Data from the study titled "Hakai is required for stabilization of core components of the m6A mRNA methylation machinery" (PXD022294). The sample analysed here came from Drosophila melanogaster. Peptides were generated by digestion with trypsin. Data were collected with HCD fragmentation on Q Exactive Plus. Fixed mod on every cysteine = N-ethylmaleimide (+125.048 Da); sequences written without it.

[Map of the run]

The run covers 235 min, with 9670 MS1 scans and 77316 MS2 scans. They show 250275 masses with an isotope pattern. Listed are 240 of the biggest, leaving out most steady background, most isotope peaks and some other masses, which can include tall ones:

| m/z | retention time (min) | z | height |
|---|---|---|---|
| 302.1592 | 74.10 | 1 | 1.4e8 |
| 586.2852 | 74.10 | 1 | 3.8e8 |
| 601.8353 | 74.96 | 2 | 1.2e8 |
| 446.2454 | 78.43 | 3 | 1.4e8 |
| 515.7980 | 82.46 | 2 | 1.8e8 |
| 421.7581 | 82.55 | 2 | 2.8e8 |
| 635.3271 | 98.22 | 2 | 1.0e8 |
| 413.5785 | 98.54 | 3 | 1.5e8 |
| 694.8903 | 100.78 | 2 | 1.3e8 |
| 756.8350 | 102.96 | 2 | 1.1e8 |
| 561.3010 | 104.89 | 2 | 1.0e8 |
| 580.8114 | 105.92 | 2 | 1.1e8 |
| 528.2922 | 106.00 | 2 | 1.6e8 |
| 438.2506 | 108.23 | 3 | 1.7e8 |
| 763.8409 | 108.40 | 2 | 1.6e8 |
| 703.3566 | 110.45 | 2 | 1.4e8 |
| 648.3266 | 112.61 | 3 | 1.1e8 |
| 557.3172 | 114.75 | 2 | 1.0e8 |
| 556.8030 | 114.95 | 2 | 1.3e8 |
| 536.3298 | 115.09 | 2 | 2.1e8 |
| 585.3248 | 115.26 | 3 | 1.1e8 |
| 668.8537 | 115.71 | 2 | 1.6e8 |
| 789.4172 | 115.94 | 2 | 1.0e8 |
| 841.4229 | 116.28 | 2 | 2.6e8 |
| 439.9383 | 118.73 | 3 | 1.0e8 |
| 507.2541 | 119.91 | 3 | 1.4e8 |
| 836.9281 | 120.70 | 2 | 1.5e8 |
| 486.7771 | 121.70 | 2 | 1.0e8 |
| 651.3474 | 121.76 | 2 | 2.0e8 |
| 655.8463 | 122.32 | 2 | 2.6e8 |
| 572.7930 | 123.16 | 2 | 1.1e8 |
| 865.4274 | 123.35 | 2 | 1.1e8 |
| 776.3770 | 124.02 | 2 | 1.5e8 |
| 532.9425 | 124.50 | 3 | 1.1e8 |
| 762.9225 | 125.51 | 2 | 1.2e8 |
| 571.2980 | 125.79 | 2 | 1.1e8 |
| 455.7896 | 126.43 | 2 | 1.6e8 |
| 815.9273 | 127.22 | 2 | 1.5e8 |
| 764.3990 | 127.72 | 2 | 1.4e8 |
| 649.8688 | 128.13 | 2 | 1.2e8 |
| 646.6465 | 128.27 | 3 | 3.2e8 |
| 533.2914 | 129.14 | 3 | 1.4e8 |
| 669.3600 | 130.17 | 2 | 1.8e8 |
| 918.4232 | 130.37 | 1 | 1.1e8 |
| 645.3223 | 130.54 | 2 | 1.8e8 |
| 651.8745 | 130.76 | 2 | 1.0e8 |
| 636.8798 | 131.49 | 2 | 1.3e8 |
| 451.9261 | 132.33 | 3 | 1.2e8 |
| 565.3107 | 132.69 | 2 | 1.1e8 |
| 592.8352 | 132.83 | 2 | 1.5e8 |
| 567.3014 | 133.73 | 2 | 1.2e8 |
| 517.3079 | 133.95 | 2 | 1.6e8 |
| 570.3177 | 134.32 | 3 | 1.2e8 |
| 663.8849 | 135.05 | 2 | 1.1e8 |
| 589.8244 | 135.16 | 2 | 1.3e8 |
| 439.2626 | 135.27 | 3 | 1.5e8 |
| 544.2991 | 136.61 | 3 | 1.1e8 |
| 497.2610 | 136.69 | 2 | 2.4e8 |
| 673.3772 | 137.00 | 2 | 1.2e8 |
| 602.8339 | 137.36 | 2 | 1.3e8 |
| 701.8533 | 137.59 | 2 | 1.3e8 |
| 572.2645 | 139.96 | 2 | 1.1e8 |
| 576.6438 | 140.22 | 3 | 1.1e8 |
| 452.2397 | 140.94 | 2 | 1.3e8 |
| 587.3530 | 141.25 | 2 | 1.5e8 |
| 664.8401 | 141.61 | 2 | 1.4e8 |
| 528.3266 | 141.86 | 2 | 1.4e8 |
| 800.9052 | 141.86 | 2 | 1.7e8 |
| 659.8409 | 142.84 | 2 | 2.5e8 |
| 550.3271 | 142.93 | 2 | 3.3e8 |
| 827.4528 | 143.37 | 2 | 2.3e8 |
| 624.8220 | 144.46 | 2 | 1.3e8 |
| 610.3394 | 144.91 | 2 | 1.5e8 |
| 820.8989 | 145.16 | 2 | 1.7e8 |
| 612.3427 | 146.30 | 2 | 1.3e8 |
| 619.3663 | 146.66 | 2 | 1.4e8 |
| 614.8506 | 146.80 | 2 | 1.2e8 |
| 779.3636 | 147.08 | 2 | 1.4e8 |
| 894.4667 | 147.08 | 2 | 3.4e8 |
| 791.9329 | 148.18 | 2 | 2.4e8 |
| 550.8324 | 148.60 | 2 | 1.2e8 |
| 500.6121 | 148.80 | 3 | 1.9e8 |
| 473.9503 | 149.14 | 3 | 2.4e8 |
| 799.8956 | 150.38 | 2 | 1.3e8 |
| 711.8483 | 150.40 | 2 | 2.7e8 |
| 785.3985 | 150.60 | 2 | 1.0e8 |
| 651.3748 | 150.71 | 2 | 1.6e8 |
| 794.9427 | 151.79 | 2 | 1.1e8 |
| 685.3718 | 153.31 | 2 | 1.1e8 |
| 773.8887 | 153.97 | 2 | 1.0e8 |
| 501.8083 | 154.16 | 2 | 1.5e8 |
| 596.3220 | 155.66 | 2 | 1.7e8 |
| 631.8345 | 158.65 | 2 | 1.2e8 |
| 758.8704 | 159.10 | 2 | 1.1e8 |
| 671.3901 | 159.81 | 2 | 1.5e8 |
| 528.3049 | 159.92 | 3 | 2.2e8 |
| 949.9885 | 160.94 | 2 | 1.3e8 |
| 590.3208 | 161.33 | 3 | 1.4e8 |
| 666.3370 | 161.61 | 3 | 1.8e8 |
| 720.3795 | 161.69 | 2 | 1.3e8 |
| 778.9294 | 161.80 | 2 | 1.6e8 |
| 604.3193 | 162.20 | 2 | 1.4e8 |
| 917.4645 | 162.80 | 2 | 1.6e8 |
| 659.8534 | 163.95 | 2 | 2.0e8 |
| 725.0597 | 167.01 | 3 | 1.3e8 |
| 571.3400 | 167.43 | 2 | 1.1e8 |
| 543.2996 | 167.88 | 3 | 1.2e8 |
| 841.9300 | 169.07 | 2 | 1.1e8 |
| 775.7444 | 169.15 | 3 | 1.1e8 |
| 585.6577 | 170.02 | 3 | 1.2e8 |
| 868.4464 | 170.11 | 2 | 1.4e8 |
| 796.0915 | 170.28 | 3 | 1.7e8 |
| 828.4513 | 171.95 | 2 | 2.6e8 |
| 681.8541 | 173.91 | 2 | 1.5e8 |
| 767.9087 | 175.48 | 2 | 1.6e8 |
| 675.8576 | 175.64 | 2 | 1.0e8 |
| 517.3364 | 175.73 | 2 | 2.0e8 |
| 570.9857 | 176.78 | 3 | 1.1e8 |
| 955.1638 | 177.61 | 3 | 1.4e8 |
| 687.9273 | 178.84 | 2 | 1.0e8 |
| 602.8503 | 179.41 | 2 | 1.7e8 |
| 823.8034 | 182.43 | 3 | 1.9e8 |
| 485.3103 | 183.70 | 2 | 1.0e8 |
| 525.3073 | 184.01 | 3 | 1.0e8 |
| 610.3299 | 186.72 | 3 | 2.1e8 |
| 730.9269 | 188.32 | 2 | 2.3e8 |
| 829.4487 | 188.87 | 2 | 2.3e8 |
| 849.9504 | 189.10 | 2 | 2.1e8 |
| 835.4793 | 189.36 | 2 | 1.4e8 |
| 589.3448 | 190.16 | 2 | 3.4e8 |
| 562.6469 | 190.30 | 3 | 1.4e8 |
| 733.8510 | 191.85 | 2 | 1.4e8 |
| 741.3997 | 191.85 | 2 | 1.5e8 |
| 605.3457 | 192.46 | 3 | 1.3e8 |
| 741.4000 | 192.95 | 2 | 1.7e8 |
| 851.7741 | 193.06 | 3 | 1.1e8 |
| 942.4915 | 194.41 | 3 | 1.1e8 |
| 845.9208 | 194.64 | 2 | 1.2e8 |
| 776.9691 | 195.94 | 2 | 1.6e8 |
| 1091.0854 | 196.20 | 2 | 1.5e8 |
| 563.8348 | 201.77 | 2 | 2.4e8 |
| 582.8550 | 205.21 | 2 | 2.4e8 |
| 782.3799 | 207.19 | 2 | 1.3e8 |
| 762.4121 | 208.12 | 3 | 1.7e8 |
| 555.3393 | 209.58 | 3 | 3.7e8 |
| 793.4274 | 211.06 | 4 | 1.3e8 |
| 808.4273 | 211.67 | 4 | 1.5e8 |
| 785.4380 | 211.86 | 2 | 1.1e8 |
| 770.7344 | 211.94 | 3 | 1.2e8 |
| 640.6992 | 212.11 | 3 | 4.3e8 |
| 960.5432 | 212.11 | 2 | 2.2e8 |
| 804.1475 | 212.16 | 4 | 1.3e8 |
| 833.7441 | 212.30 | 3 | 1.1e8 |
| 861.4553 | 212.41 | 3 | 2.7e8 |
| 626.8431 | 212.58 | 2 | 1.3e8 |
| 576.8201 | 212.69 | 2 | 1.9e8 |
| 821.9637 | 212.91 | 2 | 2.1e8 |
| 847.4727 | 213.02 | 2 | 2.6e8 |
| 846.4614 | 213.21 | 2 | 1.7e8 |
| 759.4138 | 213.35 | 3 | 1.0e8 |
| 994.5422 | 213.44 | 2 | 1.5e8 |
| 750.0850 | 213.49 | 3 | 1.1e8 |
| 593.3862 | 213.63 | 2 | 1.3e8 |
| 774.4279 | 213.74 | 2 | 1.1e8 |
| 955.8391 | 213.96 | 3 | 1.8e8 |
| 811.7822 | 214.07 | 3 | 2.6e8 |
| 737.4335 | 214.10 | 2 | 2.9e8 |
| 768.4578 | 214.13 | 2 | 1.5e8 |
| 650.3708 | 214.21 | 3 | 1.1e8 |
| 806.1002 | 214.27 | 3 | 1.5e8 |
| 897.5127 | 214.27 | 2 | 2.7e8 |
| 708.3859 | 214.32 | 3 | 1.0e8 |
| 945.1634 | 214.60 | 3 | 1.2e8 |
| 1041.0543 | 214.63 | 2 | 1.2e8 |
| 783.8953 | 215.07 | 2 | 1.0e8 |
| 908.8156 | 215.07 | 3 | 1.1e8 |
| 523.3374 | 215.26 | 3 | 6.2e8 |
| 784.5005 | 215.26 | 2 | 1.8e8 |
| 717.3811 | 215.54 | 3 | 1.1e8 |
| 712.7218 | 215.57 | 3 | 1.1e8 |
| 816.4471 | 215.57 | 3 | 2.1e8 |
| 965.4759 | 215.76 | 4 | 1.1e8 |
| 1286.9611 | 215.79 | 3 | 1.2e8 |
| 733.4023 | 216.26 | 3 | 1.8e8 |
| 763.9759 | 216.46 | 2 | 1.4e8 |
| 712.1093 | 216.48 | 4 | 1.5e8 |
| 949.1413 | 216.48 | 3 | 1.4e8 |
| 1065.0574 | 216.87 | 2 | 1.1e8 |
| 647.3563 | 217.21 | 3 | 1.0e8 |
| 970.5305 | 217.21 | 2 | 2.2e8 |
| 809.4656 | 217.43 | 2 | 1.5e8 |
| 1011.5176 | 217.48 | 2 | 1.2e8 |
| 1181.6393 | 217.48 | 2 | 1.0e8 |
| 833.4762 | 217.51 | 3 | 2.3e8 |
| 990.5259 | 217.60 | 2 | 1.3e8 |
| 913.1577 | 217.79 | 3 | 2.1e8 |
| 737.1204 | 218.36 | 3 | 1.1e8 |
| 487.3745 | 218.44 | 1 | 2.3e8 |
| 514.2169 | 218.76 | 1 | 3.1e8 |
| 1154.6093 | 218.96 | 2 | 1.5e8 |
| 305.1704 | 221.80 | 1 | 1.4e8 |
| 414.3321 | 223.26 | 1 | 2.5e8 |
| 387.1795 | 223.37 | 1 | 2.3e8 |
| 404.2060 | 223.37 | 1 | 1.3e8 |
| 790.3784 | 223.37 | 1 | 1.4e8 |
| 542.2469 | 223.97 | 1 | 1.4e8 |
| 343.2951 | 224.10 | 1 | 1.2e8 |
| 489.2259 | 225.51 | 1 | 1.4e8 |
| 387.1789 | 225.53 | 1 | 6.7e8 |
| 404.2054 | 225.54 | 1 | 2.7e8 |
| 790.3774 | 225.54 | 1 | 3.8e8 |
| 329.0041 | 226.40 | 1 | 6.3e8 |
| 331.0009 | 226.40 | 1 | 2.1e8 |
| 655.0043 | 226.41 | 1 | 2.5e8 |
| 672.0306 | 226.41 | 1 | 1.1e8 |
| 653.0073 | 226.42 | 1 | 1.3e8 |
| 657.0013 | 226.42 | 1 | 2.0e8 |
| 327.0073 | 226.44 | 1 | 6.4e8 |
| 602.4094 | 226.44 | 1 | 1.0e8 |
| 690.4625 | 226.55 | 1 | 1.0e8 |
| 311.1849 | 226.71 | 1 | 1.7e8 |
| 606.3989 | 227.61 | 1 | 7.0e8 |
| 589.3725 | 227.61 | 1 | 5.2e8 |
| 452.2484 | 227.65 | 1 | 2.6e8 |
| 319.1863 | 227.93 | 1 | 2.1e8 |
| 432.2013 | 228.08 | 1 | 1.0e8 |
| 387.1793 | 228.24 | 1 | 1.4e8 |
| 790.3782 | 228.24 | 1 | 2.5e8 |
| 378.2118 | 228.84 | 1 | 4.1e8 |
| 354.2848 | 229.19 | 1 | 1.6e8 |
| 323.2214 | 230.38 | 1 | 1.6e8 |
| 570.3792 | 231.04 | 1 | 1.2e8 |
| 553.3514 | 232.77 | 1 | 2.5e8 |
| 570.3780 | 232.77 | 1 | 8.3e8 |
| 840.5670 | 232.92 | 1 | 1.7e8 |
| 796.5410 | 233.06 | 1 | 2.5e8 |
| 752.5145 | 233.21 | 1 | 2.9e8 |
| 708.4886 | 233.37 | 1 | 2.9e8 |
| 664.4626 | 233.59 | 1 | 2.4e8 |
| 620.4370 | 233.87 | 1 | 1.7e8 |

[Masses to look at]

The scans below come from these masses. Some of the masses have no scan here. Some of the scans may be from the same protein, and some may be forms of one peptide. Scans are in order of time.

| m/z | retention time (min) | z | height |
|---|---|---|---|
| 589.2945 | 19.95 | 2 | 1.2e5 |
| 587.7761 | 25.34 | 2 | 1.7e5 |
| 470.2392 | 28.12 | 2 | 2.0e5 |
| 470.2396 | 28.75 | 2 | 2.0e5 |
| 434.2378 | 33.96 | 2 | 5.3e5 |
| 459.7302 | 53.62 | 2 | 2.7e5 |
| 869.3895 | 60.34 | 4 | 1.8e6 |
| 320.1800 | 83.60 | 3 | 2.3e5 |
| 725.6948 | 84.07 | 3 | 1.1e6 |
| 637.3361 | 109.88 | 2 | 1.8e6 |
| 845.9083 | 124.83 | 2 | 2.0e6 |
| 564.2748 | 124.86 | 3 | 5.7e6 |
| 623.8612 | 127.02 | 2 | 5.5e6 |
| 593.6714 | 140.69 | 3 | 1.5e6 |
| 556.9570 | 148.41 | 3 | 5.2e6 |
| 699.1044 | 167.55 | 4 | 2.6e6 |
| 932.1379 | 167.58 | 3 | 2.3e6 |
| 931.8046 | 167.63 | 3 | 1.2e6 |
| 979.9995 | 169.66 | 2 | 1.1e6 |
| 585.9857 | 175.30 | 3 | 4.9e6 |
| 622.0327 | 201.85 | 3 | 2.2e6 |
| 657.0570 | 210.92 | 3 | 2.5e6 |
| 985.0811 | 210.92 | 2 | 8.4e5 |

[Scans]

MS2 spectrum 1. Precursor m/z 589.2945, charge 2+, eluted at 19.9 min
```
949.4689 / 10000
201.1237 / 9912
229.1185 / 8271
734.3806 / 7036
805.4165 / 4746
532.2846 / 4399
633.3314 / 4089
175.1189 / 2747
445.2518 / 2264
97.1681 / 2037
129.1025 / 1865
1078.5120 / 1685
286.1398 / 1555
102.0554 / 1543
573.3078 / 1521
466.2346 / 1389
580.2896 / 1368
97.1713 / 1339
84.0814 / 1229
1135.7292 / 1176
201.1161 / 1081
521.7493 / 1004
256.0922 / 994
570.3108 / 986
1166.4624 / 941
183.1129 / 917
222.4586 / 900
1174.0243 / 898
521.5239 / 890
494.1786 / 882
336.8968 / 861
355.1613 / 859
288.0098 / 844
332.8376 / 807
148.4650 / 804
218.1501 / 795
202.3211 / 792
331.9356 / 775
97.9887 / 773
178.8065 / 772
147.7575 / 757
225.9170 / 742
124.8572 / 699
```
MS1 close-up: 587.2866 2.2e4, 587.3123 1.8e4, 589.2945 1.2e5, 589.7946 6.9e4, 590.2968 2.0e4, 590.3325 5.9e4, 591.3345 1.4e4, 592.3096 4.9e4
Peak annotations: y_1 +R at 175.12, y_5 at 445.25, y_6 +S at 532.28, y_7 +T at 633.33, y_8 +T at 734.38, y_9 +A at 805.42, y_11 +GS at 949.47, y_12 +E at 1078.51, b_2 +VE at 229.12, b_3 +G at 286.14, y_11-H2O++ at 466.23, b_4-H2O at 355.16, a_2 at 201.12, p-H2O++ at 580.29, imm. E at 102.06
ID: VEGSATTSGAAAR - near certain, 99%
Protein: UBX domain-containing protein 4 (anon-WO0172774.24, Q9Y114)

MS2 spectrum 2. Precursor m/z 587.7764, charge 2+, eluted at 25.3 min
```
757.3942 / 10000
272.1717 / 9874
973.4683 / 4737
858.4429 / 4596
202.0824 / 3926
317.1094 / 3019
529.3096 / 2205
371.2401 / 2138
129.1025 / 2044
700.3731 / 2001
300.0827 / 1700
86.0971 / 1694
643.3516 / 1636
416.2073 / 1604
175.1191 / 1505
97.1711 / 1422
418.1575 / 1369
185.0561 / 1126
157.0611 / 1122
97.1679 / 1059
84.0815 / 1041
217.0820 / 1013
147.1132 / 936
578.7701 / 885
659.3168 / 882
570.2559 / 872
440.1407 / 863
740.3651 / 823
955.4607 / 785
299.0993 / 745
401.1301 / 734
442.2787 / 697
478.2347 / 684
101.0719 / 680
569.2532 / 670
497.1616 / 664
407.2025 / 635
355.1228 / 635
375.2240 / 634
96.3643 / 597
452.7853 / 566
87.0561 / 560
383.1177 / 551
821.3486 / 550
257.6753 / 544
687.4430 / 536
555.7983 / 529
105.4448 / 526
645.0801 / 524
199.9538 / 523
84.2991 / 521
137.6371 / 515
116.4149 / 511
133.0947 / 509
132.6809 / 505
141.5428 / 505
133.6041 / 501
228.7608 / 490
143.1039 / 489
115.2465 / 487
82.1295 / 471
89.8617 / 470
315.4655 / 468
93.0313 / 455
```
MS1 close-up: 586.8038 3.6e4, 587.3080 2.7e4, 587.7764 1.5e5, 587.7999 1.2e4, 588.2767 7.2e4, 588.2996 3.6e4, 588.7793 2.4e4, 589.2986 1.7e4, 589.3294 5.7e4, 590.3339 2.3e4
Peak annotations: y_1 +R at 175.12, y_2 +P at 272.17, y_3 +V at 371.24, y_4 +A at 442.28, y_5 +S at 529.31, y_6 +N at 643.35, y_7 +G at 700.37, y_8 +G at 757.39, y_9 +T at 858.44, y_10 +D at 973.47, b_2 +SN at 202.08, b_3 +D at 317.11, b_4 +T at 418.16, y_8-NH3 at 740.37, y_10-H2O at 955.46, y_10-H2O++ at 478.23, b_2-NH3 at 185.06, b_3-H2O at 299.10, b_3-NH3 at 300.08, b_4-NH3 at 401.13, p-H2O++ at 578.77, int DT at 217.08, imm. N at 87.06
ID: SNDTGGNSAVPR - near certain, 99%
Protein: Lysine-specific demethylase 5 (Kdm5, Q9VMJ7)

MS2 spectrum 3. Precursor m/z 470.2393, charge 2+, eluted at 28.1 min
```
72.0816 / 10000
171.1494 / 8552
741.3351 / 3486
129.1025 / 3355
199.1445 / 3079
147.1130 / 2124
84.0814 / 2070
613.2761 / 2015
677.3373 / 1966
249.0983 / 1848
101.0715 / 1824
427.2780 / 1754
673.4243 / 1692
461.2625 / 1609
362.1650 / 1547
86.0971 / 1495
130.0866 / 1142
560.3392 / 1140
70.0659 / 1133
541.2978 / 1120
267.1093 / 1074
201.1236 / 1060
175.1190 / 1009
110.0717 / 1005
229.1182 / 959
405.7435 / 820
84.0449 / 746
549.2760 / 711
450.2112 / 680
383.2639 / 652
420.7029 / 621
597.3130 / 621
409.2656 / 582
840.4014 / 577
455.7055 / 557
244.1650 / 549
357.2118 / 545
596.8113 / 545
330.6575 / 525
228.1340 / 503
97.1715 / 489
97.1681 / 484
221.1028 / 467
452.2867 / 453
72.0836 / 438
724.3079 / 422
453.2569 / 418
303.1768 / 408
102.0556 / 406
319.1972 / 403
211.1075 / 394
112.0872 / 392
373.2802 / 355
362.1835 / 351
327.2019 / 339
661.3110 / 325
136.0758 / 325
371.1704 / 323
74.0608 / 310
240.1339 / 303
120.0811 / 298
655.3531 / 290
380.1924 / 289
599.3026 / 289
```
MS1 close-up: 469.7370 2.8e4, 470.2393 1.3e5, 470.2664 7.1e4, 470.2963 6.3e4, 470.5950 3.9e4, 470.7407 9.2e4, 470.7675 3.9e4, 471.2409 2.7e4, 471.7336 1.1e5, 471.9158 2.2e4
Peak annotations: y_1 +R at 175.12, y_2 +Q at 303.18, y_3 +M[Oxidation] at 450.21, y_4 +Y at 613.28, y_5 +Q at 741.34, y_5++ at 371.17, y_6 +V at 840.40, y_6++ at 420.70, b_2 +VV at 199.14, b_3 +Q at 327.20, y_4-CH4SO at 549.28, y_5-CH4SO at 677.34, y_5-NH3 at 724.31, a_2 at 171.15, int VQ at 228.13, imm. V at 72.08, imm. Q-NH3 at 84.04, imm. Q at 101.07, imm. R-NH3 at 112.09, imm. Y at 136.08
ID: VVQYM[Oxidation]QR - near certain, 99%
Protein: Lysine-specific demethylase 5 (Kdm5, Q9VMJ7)

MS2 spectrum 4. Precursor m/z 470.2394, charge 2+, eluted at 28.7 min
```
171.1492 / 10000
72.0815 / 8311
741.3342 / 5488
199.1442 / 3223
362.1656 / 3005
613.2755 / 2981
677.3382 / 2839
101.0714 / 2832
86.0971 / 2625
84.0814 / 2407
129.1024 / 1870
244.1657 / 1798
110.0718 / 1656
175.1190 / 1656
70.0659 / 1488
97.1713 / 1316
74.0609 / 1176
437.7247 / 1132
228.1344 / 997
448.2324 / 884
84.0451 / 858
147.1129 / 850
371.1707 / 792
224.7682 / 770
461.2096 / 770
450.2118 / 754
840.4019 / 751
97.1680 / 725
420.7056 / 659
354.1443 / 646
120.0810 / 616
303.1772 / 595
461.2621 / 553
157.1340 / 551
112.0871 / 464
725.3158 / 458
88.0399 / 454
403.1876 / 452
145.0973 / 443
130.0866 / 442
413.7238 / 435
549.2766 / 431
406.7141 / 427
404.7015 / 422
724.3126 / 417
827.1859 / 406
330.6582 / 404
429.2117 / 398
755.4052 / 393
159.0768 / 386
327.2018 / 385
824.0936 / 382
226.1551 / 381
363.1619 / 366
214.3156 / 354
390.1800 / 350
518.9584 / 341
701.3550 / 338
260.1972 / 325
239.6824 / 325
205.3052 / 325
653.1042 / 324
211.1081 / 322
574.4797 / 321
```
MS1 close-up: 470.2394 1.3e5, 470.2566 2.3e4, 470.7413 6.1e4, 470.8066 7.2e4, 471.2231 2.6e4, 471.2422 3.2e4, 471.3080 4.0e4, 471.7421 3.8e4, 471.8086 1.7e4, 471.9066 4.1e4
Same precursor as scan 3. Shared peaks include scan 3's y_1, y_2, y_3, y_4, y_5, y_5++, y_6 and y_6++.
Peak annotations: y_1 +R at 175.12, y_2 +Q at 303.18, y_3 +M[Oxidation] at 450.21, y_4 +Y at 613.28, y_5 +Q at 741.33, y_5++ at 371.17, y_6 +V at 840.40, y_6++ at 420.71, b_2 +VV at 199.14, b_3 +Q at 327.20, y_4-CH4SO at 549.28, y_5-CH4SO at 677.34, y_5-NH3 at 724.31, a_2 at 171.15, int VQ at 228.13, imm. V at 72.08, imm. Q-NH3 at 84.05, imm. Q at 101.07, imm. R-NH3 at 112.09
ID: VVQYM[Oxidation]QR - near certain, 99%
Protein: Lysine-specific demethylase 5 (Kdm5, Q9VMJ7)

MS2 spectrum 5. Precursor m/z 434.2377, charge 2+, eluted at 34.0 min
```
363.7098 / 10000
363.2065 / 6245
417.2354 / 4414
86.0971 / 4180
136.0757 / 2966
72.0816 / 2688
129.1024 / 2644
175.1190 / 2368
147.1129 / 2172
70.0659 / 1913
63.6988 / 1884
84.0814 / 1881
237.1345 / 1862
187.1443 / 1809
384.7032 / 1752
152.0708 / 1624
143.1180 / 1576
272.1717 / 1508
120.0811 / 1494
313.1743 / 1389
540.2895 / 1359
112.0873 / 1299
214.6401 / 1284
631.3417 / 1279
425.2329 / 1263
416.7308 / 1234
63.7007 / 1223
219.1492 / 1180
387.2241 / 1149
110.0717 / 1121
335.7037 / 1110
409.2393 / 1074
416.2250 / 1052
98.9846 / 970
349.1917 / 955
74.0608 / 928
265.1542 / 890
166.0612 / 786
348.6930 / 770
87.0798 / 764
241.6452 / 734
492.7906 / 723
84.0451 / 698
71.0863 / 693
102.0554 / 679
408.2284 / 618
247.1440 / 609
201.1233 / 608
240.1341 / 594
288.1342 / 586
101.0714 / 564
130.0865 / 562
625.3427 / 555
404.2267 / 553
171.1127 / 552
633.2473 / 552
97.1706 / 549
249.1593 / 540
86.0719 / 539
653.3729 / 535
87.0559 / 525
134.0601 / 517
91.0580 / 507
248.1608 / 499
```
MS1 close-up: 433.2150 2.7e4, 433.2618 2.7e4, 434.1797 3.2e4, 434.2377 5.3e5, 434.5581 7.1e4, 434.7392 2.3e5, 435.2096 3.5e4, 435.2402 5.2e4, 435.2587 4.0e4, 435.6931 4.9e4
Peak annotations: nothing assigned
ID: no peptide assigned

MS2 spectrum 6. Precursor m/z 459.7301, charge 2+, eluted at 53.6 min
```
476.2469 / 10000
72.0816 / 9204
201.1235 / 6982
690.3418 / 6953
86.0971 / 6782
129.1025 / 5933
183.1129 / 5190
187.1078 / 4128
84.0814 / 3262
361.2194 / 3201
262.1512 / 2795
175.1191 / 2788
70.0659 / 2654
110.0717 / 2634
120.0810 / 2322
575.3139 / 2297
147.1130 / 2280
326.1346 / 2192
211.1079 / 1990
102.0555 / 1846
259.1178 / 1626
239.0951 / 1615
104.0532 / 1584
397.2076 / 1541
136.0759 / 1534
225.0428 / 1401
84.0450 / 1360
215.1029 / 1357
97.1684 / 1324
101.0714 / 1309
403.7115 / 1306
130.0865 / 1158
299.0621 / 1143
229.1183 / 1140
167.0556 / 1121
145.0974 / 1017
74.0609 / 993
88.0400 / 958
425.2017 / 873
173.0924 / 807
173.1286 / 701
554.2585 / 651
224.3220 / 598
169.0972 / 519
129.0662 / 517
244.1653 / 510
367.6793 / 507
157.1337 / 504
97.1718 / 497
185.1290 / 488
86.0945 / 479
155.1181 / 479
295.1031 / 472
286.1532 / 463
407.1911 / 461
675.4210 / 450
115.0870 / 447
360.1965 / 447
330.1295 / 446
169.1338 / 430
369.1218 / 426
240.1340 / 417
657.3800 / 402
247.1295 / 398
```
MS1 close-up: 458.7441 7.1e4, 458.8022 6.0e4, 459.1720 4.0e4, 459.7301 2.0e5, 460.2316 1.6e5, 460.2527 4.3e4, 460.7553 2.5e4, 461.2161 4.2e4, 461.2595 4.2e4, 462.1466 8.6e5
Peak annotations: y_1 +R at 175.12, y_2 +S at 262.15, y_3 +V at 361.22, y_4 +D at 476.25, y_5 +V at 575.31, y_6 +D at 690.34, b_2 +EV at 229.12, b_2-H2O at 211.11, b_3-H2O at 326.13, b_4-H2O at 425.20, a_1 at 102.06, a_2 at 201.12, int VS-H2O at 169.10, int VS at 187.11, int VD at 215.10, int DVD at 330.13, imm. V at 72.08, imm. E-H2O at 84.05, imm. D at 88.04
ID: EVDVDVSR - near certain, 99%
Protein: beta-mannosidase (beta-Man, Q9VMY5)

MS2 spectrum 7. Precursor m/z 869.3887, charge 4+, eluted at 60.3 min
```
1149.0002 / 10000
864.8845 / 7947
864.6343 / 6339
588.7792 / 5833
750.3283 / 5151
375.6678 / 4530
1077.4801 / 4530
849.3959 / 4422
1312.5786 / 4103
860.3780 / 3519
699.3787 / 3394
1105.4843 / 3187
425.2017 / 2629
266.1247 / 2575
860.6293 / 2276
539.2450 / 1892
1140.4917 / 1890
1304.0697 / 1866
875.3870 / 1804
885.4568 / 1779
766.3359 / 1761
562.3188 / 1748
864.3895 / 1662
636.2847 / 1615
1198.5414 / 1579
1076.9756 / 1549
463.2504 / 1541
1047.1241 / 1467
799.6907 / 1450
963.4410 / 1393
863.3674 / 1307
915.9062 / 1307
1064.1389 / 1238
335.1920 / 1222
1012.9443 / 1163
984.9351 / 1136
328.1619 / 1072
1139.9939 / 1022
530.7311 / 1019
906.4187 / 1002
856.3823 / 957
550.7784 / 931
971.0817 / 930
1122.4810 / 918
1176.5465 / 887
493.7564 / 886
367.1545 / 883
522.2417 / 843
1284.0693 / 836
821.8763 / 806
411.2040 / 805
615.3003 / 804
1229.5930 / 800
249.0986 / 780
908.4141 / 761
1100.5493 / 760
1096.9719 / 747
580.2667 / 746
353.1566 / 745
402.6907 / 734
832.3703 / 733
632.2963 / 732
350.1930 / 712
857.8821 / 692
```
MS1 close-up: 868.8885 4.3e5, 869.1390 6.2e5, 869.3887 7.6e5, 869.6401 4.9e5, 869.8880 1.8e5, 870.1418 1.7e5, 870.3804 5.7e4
Peak annotations: nothing assigned
ID: unidentified

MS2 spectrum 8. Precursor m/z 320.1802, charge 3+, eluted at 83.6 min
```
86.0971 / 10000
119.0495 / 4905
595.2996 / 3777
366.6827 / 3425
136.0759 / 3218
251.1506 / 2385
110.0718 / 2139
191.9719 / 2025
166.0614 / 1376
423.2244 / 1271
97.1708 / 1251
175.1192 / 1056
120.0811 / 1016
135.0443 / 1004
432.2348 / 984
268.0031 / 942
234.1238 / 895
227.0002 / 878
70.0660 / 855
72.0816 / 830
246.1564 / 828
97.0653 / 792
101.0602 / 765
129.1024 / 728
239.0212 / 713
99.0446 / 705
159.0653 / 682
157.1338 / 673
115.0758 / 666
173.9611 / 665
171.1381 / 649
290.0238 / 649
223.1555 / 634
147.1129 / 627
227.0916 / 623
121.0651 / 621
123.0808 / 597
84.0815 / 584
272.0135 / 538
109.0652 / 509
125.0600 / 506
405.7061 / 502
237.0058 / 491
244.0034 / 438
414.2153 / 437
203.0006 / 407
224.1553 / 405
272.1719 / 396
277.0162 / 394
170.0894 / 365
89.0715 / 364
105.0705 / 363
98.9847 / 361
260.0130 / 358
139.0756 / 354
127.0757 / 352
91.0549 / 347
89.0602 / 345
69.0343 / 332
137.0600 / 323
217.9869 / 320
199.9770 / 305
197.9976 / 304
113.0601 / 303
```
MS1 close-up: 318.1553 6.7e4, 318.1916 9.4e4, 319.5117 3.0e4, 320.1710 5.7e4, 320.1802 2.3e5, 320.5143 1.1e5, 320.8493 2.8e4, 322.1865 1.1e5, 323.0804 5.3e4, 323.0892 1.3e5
Peak annotations: y_1 +R at 175.12, y_2 +A at 246.16, y_3 +W at 432.23, y_4 +Y at 595.30, y_5++ +H at 366.68, y_6++ +L at 423.22, int LH-CO at 223.16, int LH at 251.15, int LHY at 414.22, imm. L/I at 86.10, imm. H at 110.07, imm. Y at 136.08
ID: LLHYWAR - near certain, 98%
Protein: beta-mannosidase (beta-Man, Q9VMY5)

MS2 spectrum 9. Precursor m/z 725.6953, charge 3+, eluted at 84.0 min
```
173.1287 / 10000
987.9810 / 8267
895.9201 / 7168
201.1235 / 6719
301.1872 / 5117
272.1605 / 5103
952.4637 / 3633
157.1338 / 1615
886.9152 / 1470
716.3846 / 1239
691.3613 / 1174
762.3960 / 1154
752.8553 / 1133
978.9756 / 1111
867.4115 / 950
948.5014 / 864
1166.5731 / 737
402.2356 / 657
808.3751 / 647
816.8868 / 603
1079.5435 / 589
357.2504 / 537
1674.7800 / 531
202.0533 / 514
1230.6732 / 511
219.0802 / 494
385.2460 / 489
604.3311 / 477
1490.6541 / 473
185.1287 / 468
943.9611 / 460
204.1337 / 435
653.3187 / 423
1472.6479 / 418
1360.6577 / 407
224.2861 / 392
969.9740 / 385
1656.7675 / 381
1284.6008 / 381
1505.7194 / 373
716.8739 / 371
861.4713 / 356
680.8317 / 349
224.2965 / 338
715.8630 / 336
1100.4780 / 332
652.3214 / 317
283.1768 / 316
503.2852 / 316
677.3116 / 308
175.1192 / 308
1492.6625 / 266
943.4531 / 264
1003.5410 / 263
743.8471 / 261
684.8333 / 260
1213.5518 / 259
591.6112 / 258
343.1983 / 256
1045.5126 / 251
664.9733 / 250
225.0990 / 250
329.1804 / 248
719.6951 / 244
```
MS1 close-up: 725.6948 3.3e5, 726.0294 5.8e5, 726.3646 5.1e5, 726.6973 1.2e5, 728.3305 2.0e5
Peak annotations: y_2 +GK at 204.13, y_3 +P at 301.19, y_4 +T at 402.24, y_5 +T at 503.29, y_6 +T at 604.33, y_7 +S at 691.36, y_8 +A at 762.40, y_9 +V at 861.47, y_10 +S at 948.50, y_11 +M at 1079.54, y_12 +S at 1166.57, y_13++ +H at 652.32, y_14 +G at 1360.66, y_14++ at 680.83, y_16++ +GS at 752.86, y_17++ +Q at 816.89, y_18++ +T at 867.41, y_19++ +G at 895.92, y_20++ +I at 952.46, y_21++ +A at 987.98, b_2 +TV at 201.12, b_3 +A at 272.16, b_4 +I at 385.25, y_3-H2O at 283.18, y_16-H2O++ at 743.85, y_17-NH3++ at 808.38, y_19-H2O++ at 886.92, y_20-H2O++ at 943.45, y_21-H2O++ at 978.98, a_2 at 173.13, a_4 at 357.25, p-H2O+++ at 719.70, int AI-CO at 157.13, int AI at 185.13, int SM at 219.08, int HS at 225.10, int AIGT at 343.20, y_20-H2O++ isotope at 943.96
ID: TVAIGTQGSGHSMSVASTTTPGK - near certain, 99%
Protein: Lysine-specific demethylase 5 (Kdm5, Q9VMJ7)

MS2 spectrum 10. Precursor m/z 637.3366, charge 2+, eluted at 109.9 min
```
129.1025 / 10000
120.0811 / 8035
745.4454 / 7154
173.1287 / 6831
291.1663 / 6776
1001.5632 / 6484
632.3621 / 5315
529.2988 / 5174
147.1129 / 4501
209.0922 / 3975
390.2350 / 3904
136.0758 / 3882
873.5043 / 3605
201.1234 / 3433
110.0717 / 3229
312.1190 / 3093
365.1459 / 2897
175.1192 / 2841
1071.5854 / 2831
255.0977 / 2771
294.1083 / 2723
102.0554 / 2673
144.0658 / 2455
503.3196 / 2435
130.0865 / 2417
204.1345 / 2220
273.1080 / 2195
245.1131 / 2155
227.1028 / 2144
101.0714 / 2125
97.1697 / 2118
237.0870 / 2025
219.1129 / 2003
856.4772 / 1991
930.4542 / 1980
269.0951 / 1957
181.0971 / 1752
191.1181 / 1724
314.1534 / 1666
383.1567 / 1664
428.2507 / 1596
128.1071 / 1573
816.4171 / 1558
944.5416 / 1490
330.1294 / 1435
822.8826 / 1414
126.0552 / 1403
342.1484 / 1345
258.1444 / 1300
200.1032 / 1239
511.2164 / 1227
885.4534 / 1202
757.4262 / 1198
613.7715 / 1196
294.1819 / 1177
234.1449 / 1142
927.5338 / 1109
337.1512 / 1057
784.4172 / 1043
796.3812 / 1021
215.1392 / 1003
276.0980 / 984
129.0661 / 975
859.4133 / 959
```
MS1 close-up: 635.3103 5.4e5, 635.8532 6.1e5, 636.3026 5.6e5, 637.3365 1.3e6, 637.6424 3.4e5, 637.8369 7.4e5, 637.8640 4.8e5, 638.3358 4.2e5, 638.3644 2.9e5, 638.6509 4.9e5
Peak annotations: nothing assigned
ID: unidentified

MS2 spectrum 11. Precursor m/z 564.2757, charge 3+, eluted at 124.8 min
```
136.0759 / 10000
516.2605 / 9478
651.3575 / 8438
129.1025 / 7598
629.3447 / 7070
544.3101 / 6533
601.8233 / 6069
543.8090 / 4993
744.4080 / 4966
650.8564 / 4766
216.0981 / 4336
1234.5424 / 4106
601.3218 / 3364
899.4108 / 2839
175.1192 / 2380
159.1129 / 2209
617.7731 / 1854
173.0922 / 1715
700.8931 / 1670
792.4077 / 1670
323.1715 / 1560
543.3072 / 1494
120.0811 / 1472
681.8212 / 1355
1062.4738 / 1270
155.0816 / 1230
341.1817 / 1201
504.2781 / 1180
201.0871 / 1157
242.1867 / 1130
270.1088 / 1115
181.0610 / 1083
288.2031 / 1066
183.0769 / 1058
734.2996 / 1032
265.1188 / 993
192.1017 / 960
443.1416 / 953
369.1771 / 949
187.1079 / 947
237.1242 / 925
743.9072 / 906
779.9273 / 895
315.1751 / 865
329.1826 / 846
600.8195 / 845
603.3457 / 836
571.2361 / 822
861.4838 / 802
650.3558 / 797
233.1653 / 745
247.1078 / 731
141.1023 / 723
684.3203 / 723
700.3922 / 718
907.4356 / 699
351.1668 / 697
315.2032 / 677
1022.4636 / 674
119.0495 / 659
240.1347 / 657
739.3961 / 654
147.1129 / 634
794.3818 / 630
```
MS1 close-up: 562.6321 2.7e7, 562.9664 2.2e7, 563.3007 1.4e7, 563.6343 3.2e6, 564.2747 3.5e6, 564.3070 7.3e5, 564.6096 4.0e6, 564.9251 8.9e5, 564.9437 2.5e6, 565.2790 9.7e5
Peak annotations: y_1 +R at 175.12, y_2 +I at 288.20, y_3 +C at 516.26, y_4 +I at 629.34, y_4++ at 315.18, y_5 +Y at 792.41, y_6 +D at 907.44, y_7 +D at 1022.46, y_9 +PD at 1234.54, y_9++ at 617.77, y_10++ +K at 681.82, b_2 +SQ at 216.10, b_3 +I at 329.18, b_8 at 899.41, b_9 +Y at 1062.47, int IK at 242.19, int KPD at 341.18, int PDDD at 443.14, imm. Y at 136.08
ID: SQIKPDDDYICIR - near certain, 99%
Protein: Lysine-specific demethylase 5 (Kdm5, Q9VMJ7)

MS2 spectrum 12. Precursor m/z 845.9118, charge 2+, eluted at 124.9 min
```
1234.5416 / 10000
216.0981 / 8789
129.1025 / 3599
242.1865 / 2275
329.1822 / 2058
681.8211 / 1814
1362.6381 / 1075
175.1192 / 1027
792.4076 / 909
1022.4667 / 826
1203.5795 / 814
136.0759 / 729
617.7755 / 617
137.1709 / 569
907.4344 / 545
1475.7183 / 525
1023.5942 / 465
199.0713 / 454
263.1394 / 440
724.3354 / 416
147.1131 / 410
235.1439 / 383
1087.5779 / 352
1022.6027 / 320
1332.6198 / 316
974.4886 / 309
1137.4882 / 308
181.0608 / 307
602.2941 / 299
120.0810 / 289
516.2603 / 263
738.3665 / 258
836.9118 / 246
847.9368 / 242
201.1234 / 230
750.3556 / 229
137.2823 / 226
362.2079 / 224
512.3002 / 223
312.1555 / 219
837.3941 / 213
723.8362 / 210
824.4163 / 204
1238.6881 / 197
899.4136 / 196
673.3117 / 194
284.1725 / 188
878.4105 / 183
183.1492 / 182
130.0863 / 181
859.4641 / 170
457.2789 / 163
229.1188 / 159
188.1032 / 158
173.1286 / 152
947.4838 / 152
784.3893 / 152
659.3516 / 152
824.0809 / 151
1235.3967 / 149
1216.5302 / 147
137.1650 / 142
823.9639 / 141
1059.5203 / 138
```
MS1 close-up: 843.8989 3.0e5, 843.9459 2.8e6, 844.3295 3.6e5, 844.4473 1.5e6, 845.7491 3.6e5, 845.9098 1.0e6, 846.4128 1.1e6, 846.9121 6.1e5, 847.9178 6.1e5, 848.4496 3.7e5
Same neutral mass as scan 11, in a different charge state and at about the same time. Recurring here: scan 11's y_1, y_3, y_5, y_6, y_7, y_9, y_9++ and y_10++.
Peak annotations: y_1 +R at 175.12, y_3 +CI at 516.26, y_5 +YI at 792.41, y_6 +D at 907.43, y_7 +D at 1022.47, y_8 +D at 1137.49, y_9 +P at 1234.54, y_9++ at 617.78, y_10 +K at 1362.64, y_10++ at 681.82, y_11 +I at 1475.72, y_11++ at 738.37, b_2 +SQ at 216.10, b_3 +I at 329.18, b_4 +K at 457.28, b_7 +PDD at 784.39, b_8 +D at 899.41, y_9-H2O at 1216.53, y_10-NH3++ at 673.31, b_2-NH3 at 199.07, b_3-NH3 at 312.16, a_2 at 188.10, p-H2O++ at 836.91, p-NH3++ at 837.39, int IK at 242.19, imm. Y at 136.08
ID: SQIKPDDDYICIR - near certain, 99%
Protein: Lysine-specific demethylase 5 (Kdm5, Q9VMJ7)

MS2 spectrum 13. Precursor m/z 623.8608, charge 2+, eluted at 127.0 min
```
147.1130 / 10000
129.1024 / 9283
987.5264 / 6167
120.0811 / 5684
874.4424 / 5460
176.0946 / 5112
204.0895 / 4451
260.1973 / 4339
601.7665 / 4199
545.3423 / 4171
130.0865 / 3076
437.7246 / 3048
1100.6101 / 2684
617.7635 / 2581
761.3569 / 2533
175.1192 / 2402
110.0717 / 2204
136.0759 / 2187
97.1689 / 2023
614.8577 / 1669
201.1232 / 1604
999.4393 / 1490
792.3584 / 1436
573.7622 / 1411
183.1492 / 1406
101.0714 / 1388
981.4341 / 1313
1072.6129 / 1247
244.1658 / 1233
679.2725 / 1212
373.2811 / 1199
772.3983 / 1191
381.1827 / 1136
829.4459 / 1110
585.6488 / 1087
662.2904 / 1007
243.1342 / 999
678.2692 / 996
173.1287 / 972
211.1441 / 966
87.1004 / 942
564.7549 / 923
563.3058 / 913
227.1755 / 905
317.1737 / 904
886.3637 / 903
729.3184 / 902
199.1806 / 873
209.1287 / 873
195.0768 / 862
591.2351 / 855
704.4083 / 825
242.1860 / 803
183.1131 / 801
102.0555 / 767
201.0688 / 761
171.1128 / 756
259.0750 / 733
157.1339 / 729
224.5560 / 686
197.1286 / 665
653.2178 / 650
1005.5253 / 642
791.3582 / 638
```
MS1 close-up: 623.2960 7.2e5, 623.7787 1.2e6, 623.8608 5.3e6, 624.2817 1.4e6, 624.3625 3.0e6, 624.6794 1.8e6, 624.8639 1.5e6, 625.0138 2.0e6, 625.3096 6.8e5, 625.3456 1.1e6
Peak annotations: nothing assigned
ID: no confident match

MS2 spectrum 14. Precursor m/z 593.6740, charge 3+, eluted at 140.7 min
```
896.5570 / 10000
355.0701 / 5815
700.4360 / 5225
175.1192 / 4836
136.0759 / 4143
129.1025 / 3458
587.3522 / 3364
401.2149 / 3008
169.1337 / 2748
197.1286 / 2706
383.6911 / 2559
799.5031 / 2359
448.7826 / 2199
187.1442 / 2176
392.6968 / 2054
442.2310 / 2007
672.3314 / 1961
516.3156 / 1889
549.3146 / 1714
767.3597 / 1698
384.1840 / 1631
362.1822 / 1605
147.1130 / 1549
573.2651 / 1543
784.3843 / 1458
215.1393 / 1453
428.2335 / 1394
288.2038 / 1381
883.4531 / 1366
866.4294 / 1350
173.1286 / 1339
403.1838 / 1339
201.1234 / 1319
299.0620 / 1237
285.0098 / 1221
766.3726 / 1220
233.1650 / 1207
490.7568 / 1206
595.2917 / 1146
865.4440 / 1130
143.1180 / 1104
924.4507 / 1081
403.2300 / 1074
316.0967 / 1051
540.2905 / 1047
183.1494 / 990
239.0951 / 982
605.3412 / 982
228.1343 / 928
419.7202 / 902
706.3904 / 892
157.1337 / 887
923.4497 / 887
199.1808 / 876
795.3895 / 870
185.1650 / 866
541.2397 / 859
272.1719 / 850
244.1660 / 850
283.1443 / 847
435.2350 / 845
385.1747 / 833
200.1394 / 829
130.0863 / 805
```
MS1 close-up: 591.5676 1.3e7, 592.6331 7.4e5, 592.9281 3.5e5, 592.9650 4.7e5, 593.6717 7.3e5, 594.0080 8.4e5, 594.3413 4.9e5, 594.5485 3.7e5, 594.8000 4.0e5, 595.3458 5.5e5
Peak annotations: y_1 +R at 175.12, y_3 +VE at 403.23, y_4 +L at 516.32, y_5 +A at 587.35, y_6 +I at 700.44, y_7 +V at 799.50, y_8 +P at 896.56, y_8++ at 448.78, b_3 +QHH at 403.18, b_7 at 784.38, b_7++ at 392.70, b_8 +V at 883.45, b_8++ at 442.23, b_9++ +P at 490.76, b_10++ +V at 540.29, b_3-H2O at 385.17, b_7-H2O at 766.37, b_7-NH3 at 767.36, b_7-H2O++ at 383.69, b_7-NH3++ at 384.18, b_8-H2O at 865.44, b_8-NH3 at 866.43, int VP-CO at 169.13, int VP at 197.13
ID: QHHPLGNVPVIALVER - near certain, 99%
Protein: beta-mannosidase (beta-Man, Q9VMY5)

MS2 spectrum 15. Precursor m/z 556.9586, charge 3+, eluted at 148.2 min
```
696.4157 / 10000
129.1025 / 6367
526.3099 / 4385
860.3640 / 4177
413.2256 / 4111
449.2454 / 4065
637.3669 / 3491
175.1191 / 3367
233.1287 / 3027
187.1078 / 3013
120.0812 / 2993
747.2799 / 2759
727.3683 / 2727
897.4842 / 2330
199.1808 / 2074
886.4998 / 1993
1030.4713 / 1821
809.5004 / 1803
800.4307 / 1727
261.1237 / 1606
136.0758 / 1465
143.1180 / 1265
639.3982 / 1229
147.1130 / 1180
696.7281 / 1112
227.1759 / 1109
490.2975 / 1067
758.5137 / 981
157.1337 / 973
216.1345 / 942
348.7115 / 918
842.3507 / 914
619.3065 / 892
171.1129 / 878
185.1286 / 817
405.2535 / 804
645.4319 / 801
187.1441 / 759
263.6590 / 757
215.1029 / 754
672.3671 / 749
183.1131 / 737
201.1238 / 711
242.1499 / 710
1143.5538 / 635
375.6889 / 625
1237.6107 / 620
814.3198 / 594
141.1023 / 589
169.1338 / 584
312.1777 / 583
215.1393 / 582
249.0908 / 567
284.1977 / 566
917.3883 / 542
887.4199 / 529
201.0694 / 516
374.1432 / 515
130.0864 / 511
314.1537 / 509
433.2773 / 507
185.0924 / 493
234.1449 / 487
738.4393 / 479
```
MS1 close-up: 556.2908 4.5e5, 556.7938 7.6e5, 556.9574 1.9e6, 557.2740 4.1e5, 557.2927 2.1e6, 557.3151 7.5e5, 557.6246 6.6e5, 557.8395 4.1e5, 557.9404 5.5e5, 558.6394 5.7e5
Peak annotations: y_1 +R at 175.12, y_2 +H at 312.18, y_3 +T at 413.23, y_4 +I at 526.31, y_4++ at 263.66, y_5 +L at 639.40, y_6 +G at 696.42, y_6++ at 348.71, y_7 +L at 809.50, y_7++ at 405.25, y_13++ at 727.37, b_2 +SK at 216.13, b_7 at 747.28, b_7++ at 374.14, b_8 +L at 860.36, b_10 +LG at 1030.47, b_11 +L at 1143.55, b_8-H2O at 842.35, int LG-CO at 143.12, int LG at 171.11, int IT-CO at 187.14, int LL-CO at 199.18, int IT at 215.14, int LL at 227.18, int LLG at 284.20
ID: SKGEDDDLLGLITHR - near certain, 98%
Protein: beta-mannosidase (beta-Man, Q9VMY5)

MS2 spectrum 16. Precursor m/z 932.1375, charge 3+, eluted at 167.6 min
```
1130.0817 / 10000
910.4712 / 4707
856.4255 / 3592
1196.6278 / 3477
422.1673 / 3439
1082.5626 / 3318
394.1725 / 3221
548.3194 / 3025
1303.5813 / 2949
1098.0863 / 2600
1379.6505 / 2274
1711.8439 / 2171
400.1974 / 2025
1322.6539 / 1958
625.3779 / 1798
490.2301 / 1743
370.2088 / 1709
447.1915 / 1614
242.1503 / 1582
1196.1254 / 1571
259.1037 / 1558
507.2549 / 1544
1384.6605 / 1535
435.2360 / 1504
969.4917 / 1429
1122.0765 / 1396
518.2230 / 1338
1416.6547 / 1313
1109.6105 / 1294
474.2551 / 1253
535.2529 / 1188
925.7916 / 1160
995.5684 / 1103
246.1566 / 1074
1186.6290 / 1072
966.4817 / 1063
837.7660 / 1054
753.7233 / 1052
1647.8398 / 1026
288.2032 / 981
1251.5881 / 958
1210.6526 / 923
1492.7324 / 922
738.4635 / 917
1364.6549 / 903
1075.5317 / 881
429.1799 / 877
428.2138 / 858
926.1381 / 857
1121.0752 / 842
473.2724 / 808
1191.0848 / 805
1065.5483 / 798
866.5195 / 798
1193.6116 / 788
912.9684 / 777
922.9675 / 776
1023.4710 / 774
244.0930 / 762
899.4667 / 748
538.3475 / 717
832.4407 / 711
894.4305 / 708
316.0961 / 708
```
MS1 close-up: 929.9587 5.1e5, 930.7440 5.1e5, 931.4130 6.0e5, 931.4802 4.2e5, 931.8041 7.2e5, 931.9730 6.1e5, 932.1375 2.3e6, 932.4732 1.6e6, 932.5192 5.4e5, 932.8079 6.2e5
Peak annotations: y_2 +LR at 288.20, y_4 +HL at 538.35, y_5 +S at 625.38, y_6 +I at 738.46, y_7 +Q at 866.52, y_8 +E at 995.57, y_9 +N at 1109.61, y_10 +T at 1210.65, y_14 at 1711.84, y_14++ at 856.43, y_15++ +L at 912.97, y_19++ at 1130.08, y_20++ +I at 1186.63, b_3 +GSN at 259.10, b_4 +Y at 422.17, b_5 +I at 535.25, b_10 at 1082.56, y_14-CH4SO at 1647.84, y_19-CH4SO++ at 1098.09, y_19-H2O++ at 1121.08, b_5-NH3 at 518.22, a_4 at 394.17, a_5 at 507.25, p-CH4SO+++ at 910.47, p-NH3+++ at 926.14, int QI at 242.15, int NE at 244.09, int IPSH at 435.24, int PSHLL at 548.32
ID: GSNYIPSHLLPEM[Oxidation]QTNEQISHLLR with an M+1 precursor - near certain, 98%
Protein: beta-mannosidase (beta-Man, Q9VMY5)

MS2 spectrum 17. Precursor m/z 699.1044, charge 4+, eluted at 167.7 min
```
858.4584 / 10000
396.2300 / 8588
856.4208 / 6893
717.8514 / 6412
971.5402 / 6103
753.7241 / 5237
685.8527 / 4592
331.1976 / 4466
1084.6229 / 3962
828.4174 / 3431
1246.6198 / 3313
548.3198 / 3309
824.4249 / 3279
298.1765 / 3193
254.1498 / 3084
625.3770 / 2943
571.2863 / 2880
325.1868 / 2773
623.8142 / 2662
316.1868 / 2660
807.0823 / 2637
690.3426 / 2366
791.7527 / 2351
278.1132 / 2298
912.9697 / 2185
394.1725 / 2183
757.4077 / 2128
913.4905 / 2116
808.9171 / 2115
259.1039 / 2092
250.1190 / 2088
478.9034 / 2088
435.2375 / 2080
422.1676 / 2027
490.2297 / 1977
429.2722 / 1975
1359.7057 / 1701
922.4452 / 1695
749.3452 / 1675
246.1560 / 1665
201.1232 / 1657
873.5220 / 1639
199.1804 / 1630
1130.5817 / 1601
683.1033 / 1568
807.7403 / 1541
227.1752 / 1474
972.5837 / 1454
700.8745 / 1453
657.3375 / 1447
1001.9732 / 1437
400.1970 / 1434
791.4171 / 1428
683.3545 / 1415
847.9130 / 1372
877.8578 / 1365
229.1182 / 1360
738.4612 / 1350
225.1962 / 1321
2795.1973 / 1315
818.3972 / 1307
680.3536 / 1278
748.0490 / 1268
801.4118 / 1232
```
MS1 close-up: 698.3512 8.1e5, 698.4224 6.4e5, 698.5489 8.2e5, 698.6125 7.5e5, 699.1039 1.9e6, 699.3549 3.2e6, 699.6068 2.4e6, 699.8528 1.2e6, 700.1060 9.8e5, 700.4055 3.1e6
Peak annotations: y_5 at 625.38, y_6 +I at 738.46, y_14++ at 856.42, y_14+++ at 571.29, y_15++ +L at 912.97, y_19+++ at 753.72, y_20+++ +I at 791.42, b_3 +GSN at 259.10, b_4 +Y at 422.17, y_14-CH4SO++ at 824.42, y_14-NH3++ at 847.91, a_4 at 394.17, p-CH4SO++++ at 683.10, p-CH4SO++++ isotope at 683.35, y_20+++ isotope at 791.75
ID: GSNYIPSHLLPEM[Oxidation]QTNEQISHLLR - very likely, 90%
Protein: beta-mannosidase (beta-Man, Q9VMY5)

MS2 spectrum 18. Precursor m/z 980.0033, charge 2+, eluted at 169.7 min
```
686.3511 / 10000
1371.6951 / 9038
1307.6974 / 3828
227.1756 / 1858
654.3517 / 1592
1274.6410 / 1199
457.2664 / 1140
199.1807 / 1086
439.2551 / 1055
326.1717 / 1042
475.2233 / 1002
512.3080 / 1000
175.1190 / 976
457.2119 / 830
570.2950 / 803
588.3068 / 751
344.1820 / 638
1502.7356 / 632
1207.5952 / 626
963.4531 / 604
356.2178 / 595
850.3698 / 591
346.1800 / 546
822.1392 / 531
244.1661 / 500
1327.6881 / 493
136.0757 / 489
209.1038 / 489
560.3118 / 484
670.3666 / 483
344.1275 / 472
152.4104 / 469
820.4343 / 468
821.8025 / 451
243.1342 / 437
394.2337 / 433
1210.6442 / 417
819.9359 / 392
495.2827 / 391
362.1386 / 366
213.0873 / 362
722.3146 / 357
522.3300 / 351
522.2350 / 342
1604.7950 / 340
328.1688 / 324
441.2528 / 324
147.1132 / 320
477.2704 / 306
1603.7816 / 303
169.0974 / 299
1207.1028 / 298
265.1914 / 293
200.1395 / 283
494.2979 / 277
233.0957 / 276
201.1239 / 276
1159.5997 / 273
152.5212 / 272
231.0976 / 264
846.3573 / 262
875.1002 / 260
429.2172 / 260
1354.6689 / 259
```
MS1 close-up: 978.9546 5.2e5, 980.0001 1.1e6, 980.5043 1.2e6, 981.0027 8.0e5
Peak annotations: y_1 +R at 175.12, y_4 +AM[Oxidation]E at 522.24, y_6 +AE at 722.31, y_7 +Q at 850.37, y_8 +L at 963.45, y_11 +PTL at 1274.64, y_12 +P at 1371.70, y_12++ at 686.35, y_13 +M at 1502.74, y_14 +T at 1603.78, b_2 +IL at 227.18, b_3 +E at 356.22, b_4 +T at 457.27, b_5 +M at 588.31, y_11-CH4SO at 1210.64, y_12-CH4SO at 1307.70, y_12-NH3 at 1354.67, y_12-CH4SO++ at 654.35, b_4-H2O at 439.26, b_5-H2O at 570.30, a_2 at 199.18, a_5 at 560.31, int ET-H2O at 213.09, int ET at 231.10, int TM at 233.10, int LE at 243.13, int LET-H2O at 326.17, int ETM-H2O at 344.13, int LET at 344.18, int ETM at 362.14, int LETM at 475.22, int PPTLL at 522.33, y_14 isotope at 1604.80
ID: ILETMPPTLLQAEAM[Oxidation]ER - near certain, 99%
Protein: Lysine-specific demethylase 5 (Kdm5, Q9VMJ7)

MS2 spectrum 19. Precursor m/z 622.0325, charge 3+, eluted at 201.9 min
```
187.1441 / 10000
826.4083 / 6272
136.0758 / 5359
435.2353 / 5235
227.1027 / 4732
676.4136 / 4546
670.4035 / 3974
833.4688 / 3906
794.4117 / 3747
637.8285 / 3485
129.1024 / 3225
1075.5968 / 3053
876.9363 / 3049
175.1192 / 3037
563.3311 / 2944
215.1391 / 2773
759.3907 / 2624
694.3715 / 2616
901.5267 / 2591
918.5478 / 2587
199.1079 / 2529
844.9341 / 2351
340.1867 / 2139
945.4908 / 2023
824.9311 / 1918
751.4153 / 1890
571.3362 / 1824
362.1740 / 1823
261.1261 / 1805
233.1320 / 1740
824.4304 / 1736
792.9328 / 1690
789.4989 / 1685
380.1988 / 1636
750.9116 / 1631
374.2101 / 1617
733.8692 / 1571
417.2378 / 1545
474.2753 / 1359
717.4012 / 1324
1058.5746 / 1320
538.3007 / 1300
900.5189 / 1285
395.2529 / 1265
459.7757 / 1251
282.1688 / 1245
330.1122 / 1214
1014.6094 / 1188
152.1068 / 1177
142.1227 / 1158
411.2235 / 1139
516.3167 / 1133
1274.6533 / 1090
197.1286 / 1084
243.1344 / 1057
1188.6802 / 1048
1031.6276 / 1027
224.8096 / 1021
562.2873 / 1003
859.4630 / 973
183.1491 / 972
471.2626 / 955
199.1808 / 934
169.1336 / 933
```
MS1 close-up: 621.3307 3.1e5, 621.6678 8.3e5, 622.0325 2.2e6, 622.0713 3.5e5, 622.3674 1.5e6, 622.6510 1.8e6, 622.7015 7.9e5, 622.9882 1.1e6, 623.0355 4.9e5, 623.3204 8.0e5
Peak annotations: y_1 +R at 175.12, y_3 +PY at 435.24, y_4 +K at 563.33, y_4++ at 282.17, y_5 +L at 676.41, y_6 +L at 789.50, y_6++ at 395.25, y_7 +E at 918.55, y_7++ at 459.78, y_8 +L at 1031.63, y_8++ at 516.32, b_5 at 571.34, b_6 +V at 670.40, b_7 +Y at 833.47, b_7++ at 417.24, b_9 +LE at 1075.60, b_9++ at 538.30, b_10 +L at 1188.68, b_9-NH3 at 1058.57, imm. Y at 136.08
ID: RPAVFVYLELLKPYR - near certain, 99%
Protein: beta-mannosidase (beta-Man, Q9VMY5)

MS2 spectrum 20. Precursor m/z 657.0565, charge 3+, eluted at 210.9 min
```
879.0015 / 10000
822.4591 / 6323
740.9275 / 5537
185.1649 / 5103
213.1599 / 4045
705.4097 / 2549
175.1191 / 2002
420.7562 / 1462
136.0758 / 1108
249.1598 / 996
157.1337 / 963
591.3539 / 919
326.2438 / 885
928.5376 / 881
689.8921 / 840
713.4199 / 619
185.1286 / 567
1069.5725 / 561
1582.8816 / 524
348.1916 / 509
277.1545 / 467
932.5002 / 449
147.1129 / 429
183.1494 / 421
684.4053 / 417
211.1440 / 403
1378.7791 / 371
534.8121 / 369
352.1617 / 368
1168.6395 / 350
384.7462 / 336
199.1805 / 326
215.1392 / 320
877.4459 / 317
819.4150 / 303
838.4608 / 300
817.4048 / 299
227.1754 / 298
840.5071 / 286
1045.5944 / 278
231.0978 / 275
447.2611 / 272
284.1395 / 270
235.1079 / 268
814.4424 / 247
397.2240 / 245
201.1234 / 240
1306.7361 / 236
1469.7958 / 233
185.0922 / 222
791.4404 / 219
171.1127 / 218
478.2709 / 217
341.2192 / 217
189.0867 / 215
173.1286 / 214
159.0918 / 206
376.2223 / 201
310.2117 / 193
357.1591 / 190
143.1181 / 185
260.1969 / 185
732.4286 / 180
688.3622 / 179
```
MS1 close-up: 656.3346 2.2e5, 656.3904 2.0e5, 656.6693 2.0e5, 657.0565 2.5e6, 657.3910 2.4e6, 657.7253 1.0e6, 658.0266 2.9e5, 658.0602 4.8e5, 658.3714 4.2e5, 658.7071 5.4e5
Peak annotations: y_1 +R at 175.12, y_6 at 684.41, y_7 +R at 840.51, y_7++ at 420.76, y_8++ +D at 478.27, y_9++ +L at 534.81, y_10++ +L at 591.35, y_12++ +VE at 705.41, y_13++ +A at 740.93, y_14++ +Y at 822.46, y_15++ +L at 879.00, y_16++ +V at 928.54, b_2 +LV at 213.16, b_3 +L at 326.24, b_13-H2O++ at 732.43, a_2 at 185.16, int AV-CO at 143.12, int AV at 171.11, int LL-CO at 199.18, int LL at 227.18, int YA at 235.11, int LY-CO at 249.16, int LY at 277.15, int LYA at 348.19, int VLY at 376.22, int VLYA at 447.26, imm. Y at 136.08
ID: LVLYAVELLDRPVVVDR - near certain, 99%
Protein: beta-mannosidase (beta-Man, Q9VMY5)
Probable second peptide in the scan: LAVDHPWLLTTPLVCKPDQLIK, charge 4, m/z 657.12; its peaks: y_1 at 147.11, b_2 at 185.13, y_2 at 260.20, y_6 at 713.42, b_7 at 819.42, b_8 at 932.50, y_8 at 1069.57, y_9 at 1168.64, y_11 at 1378.78

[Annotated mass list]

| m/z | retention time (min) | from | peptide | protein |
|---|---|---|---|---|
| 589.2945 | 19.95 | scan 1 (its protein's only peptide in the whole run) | VEGSATTSGAAAR | UBX domain-containing protein 4 (Q9Y114) (rests on one peptide) |
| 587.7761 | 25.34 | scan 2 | SNDTGGNSAVPR | Kdm5 |
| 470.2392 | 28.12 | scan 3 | VVQYM[Oxidation]QR | Kdm5 |
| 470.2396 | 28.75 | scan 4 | VVQYM[Oxidation]QR | Kdm5 |
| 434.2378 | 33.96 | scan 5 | no label | - |
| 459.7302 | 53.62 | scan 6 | EVDVDVSR | beta-Man |
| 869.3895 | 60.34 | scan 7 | no label | - |
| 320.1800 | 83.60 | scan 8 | LLHYWAR | beta-Man |
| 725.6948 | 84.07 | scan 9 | TVAIGTQGSGHSMSVASTTTPGK | Kdm5 |
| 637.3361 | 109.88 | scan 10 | no label | - |
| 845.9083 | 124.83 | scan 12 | SQIKPDDDYICIR | Kdm5 |
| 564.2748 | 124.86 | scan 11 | SQIKPDDDYICIR | Kdm5 |
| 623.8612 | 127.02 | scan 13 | no label | - |
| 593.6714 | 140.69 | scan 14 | QHHPLGNVPVIALVER | beta-Man |
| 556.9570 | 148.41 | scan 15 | SKGEDDDLLGLITHR | beta-Man |
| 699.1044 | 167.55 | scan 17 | GSNYIPSHLLPEM[Oxidation]QTNEQISHLLR | beta-Man |
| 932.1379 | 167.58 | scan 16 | GSNYIPSHLLPEM[Oxidation]QTNEQISHLLR with an M+1 precursor | beta-Man |
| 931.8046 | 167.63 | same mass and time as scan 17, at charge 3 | GSNYIPSHLLPEM[Oxidation]QTNEQISHLLR | beta-Man |
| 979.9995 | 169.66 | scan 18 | ILETMPPTLLQAEAM[Oxidation]ER | Kdm5 |
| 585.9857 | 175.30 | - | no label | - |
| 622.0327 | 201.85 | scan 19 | RPAVFVYLELLKPYR | beta-Man |
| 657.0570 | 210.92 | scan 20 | LVLYAVELLDRPVVVDR | beta-Man |
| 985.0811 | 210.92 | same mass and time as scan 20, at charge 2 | LVLYAVELLDRPVVVDR | beta-Man |

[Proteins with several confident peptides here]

- Scans 2, 3, 4, 9, 11, 12 and 18: 5 peptides of Lysine-specific demethylase 5 (Kdm5, Q9VMJ7). These scans cover residues 1528-1551, 1602-1613, 1792-1804 and 1808-1830 of its 1838 residues.
- Scans 6, 8, 14, 15, 16, 17, 19 and 20: 7 peptides of beta-mannosidase (beta-Man, Q9VMY5). These scans cover residues 228-235, 261-277, 377-400, 593-623, 696-702 and 849-863 of its 908 residues.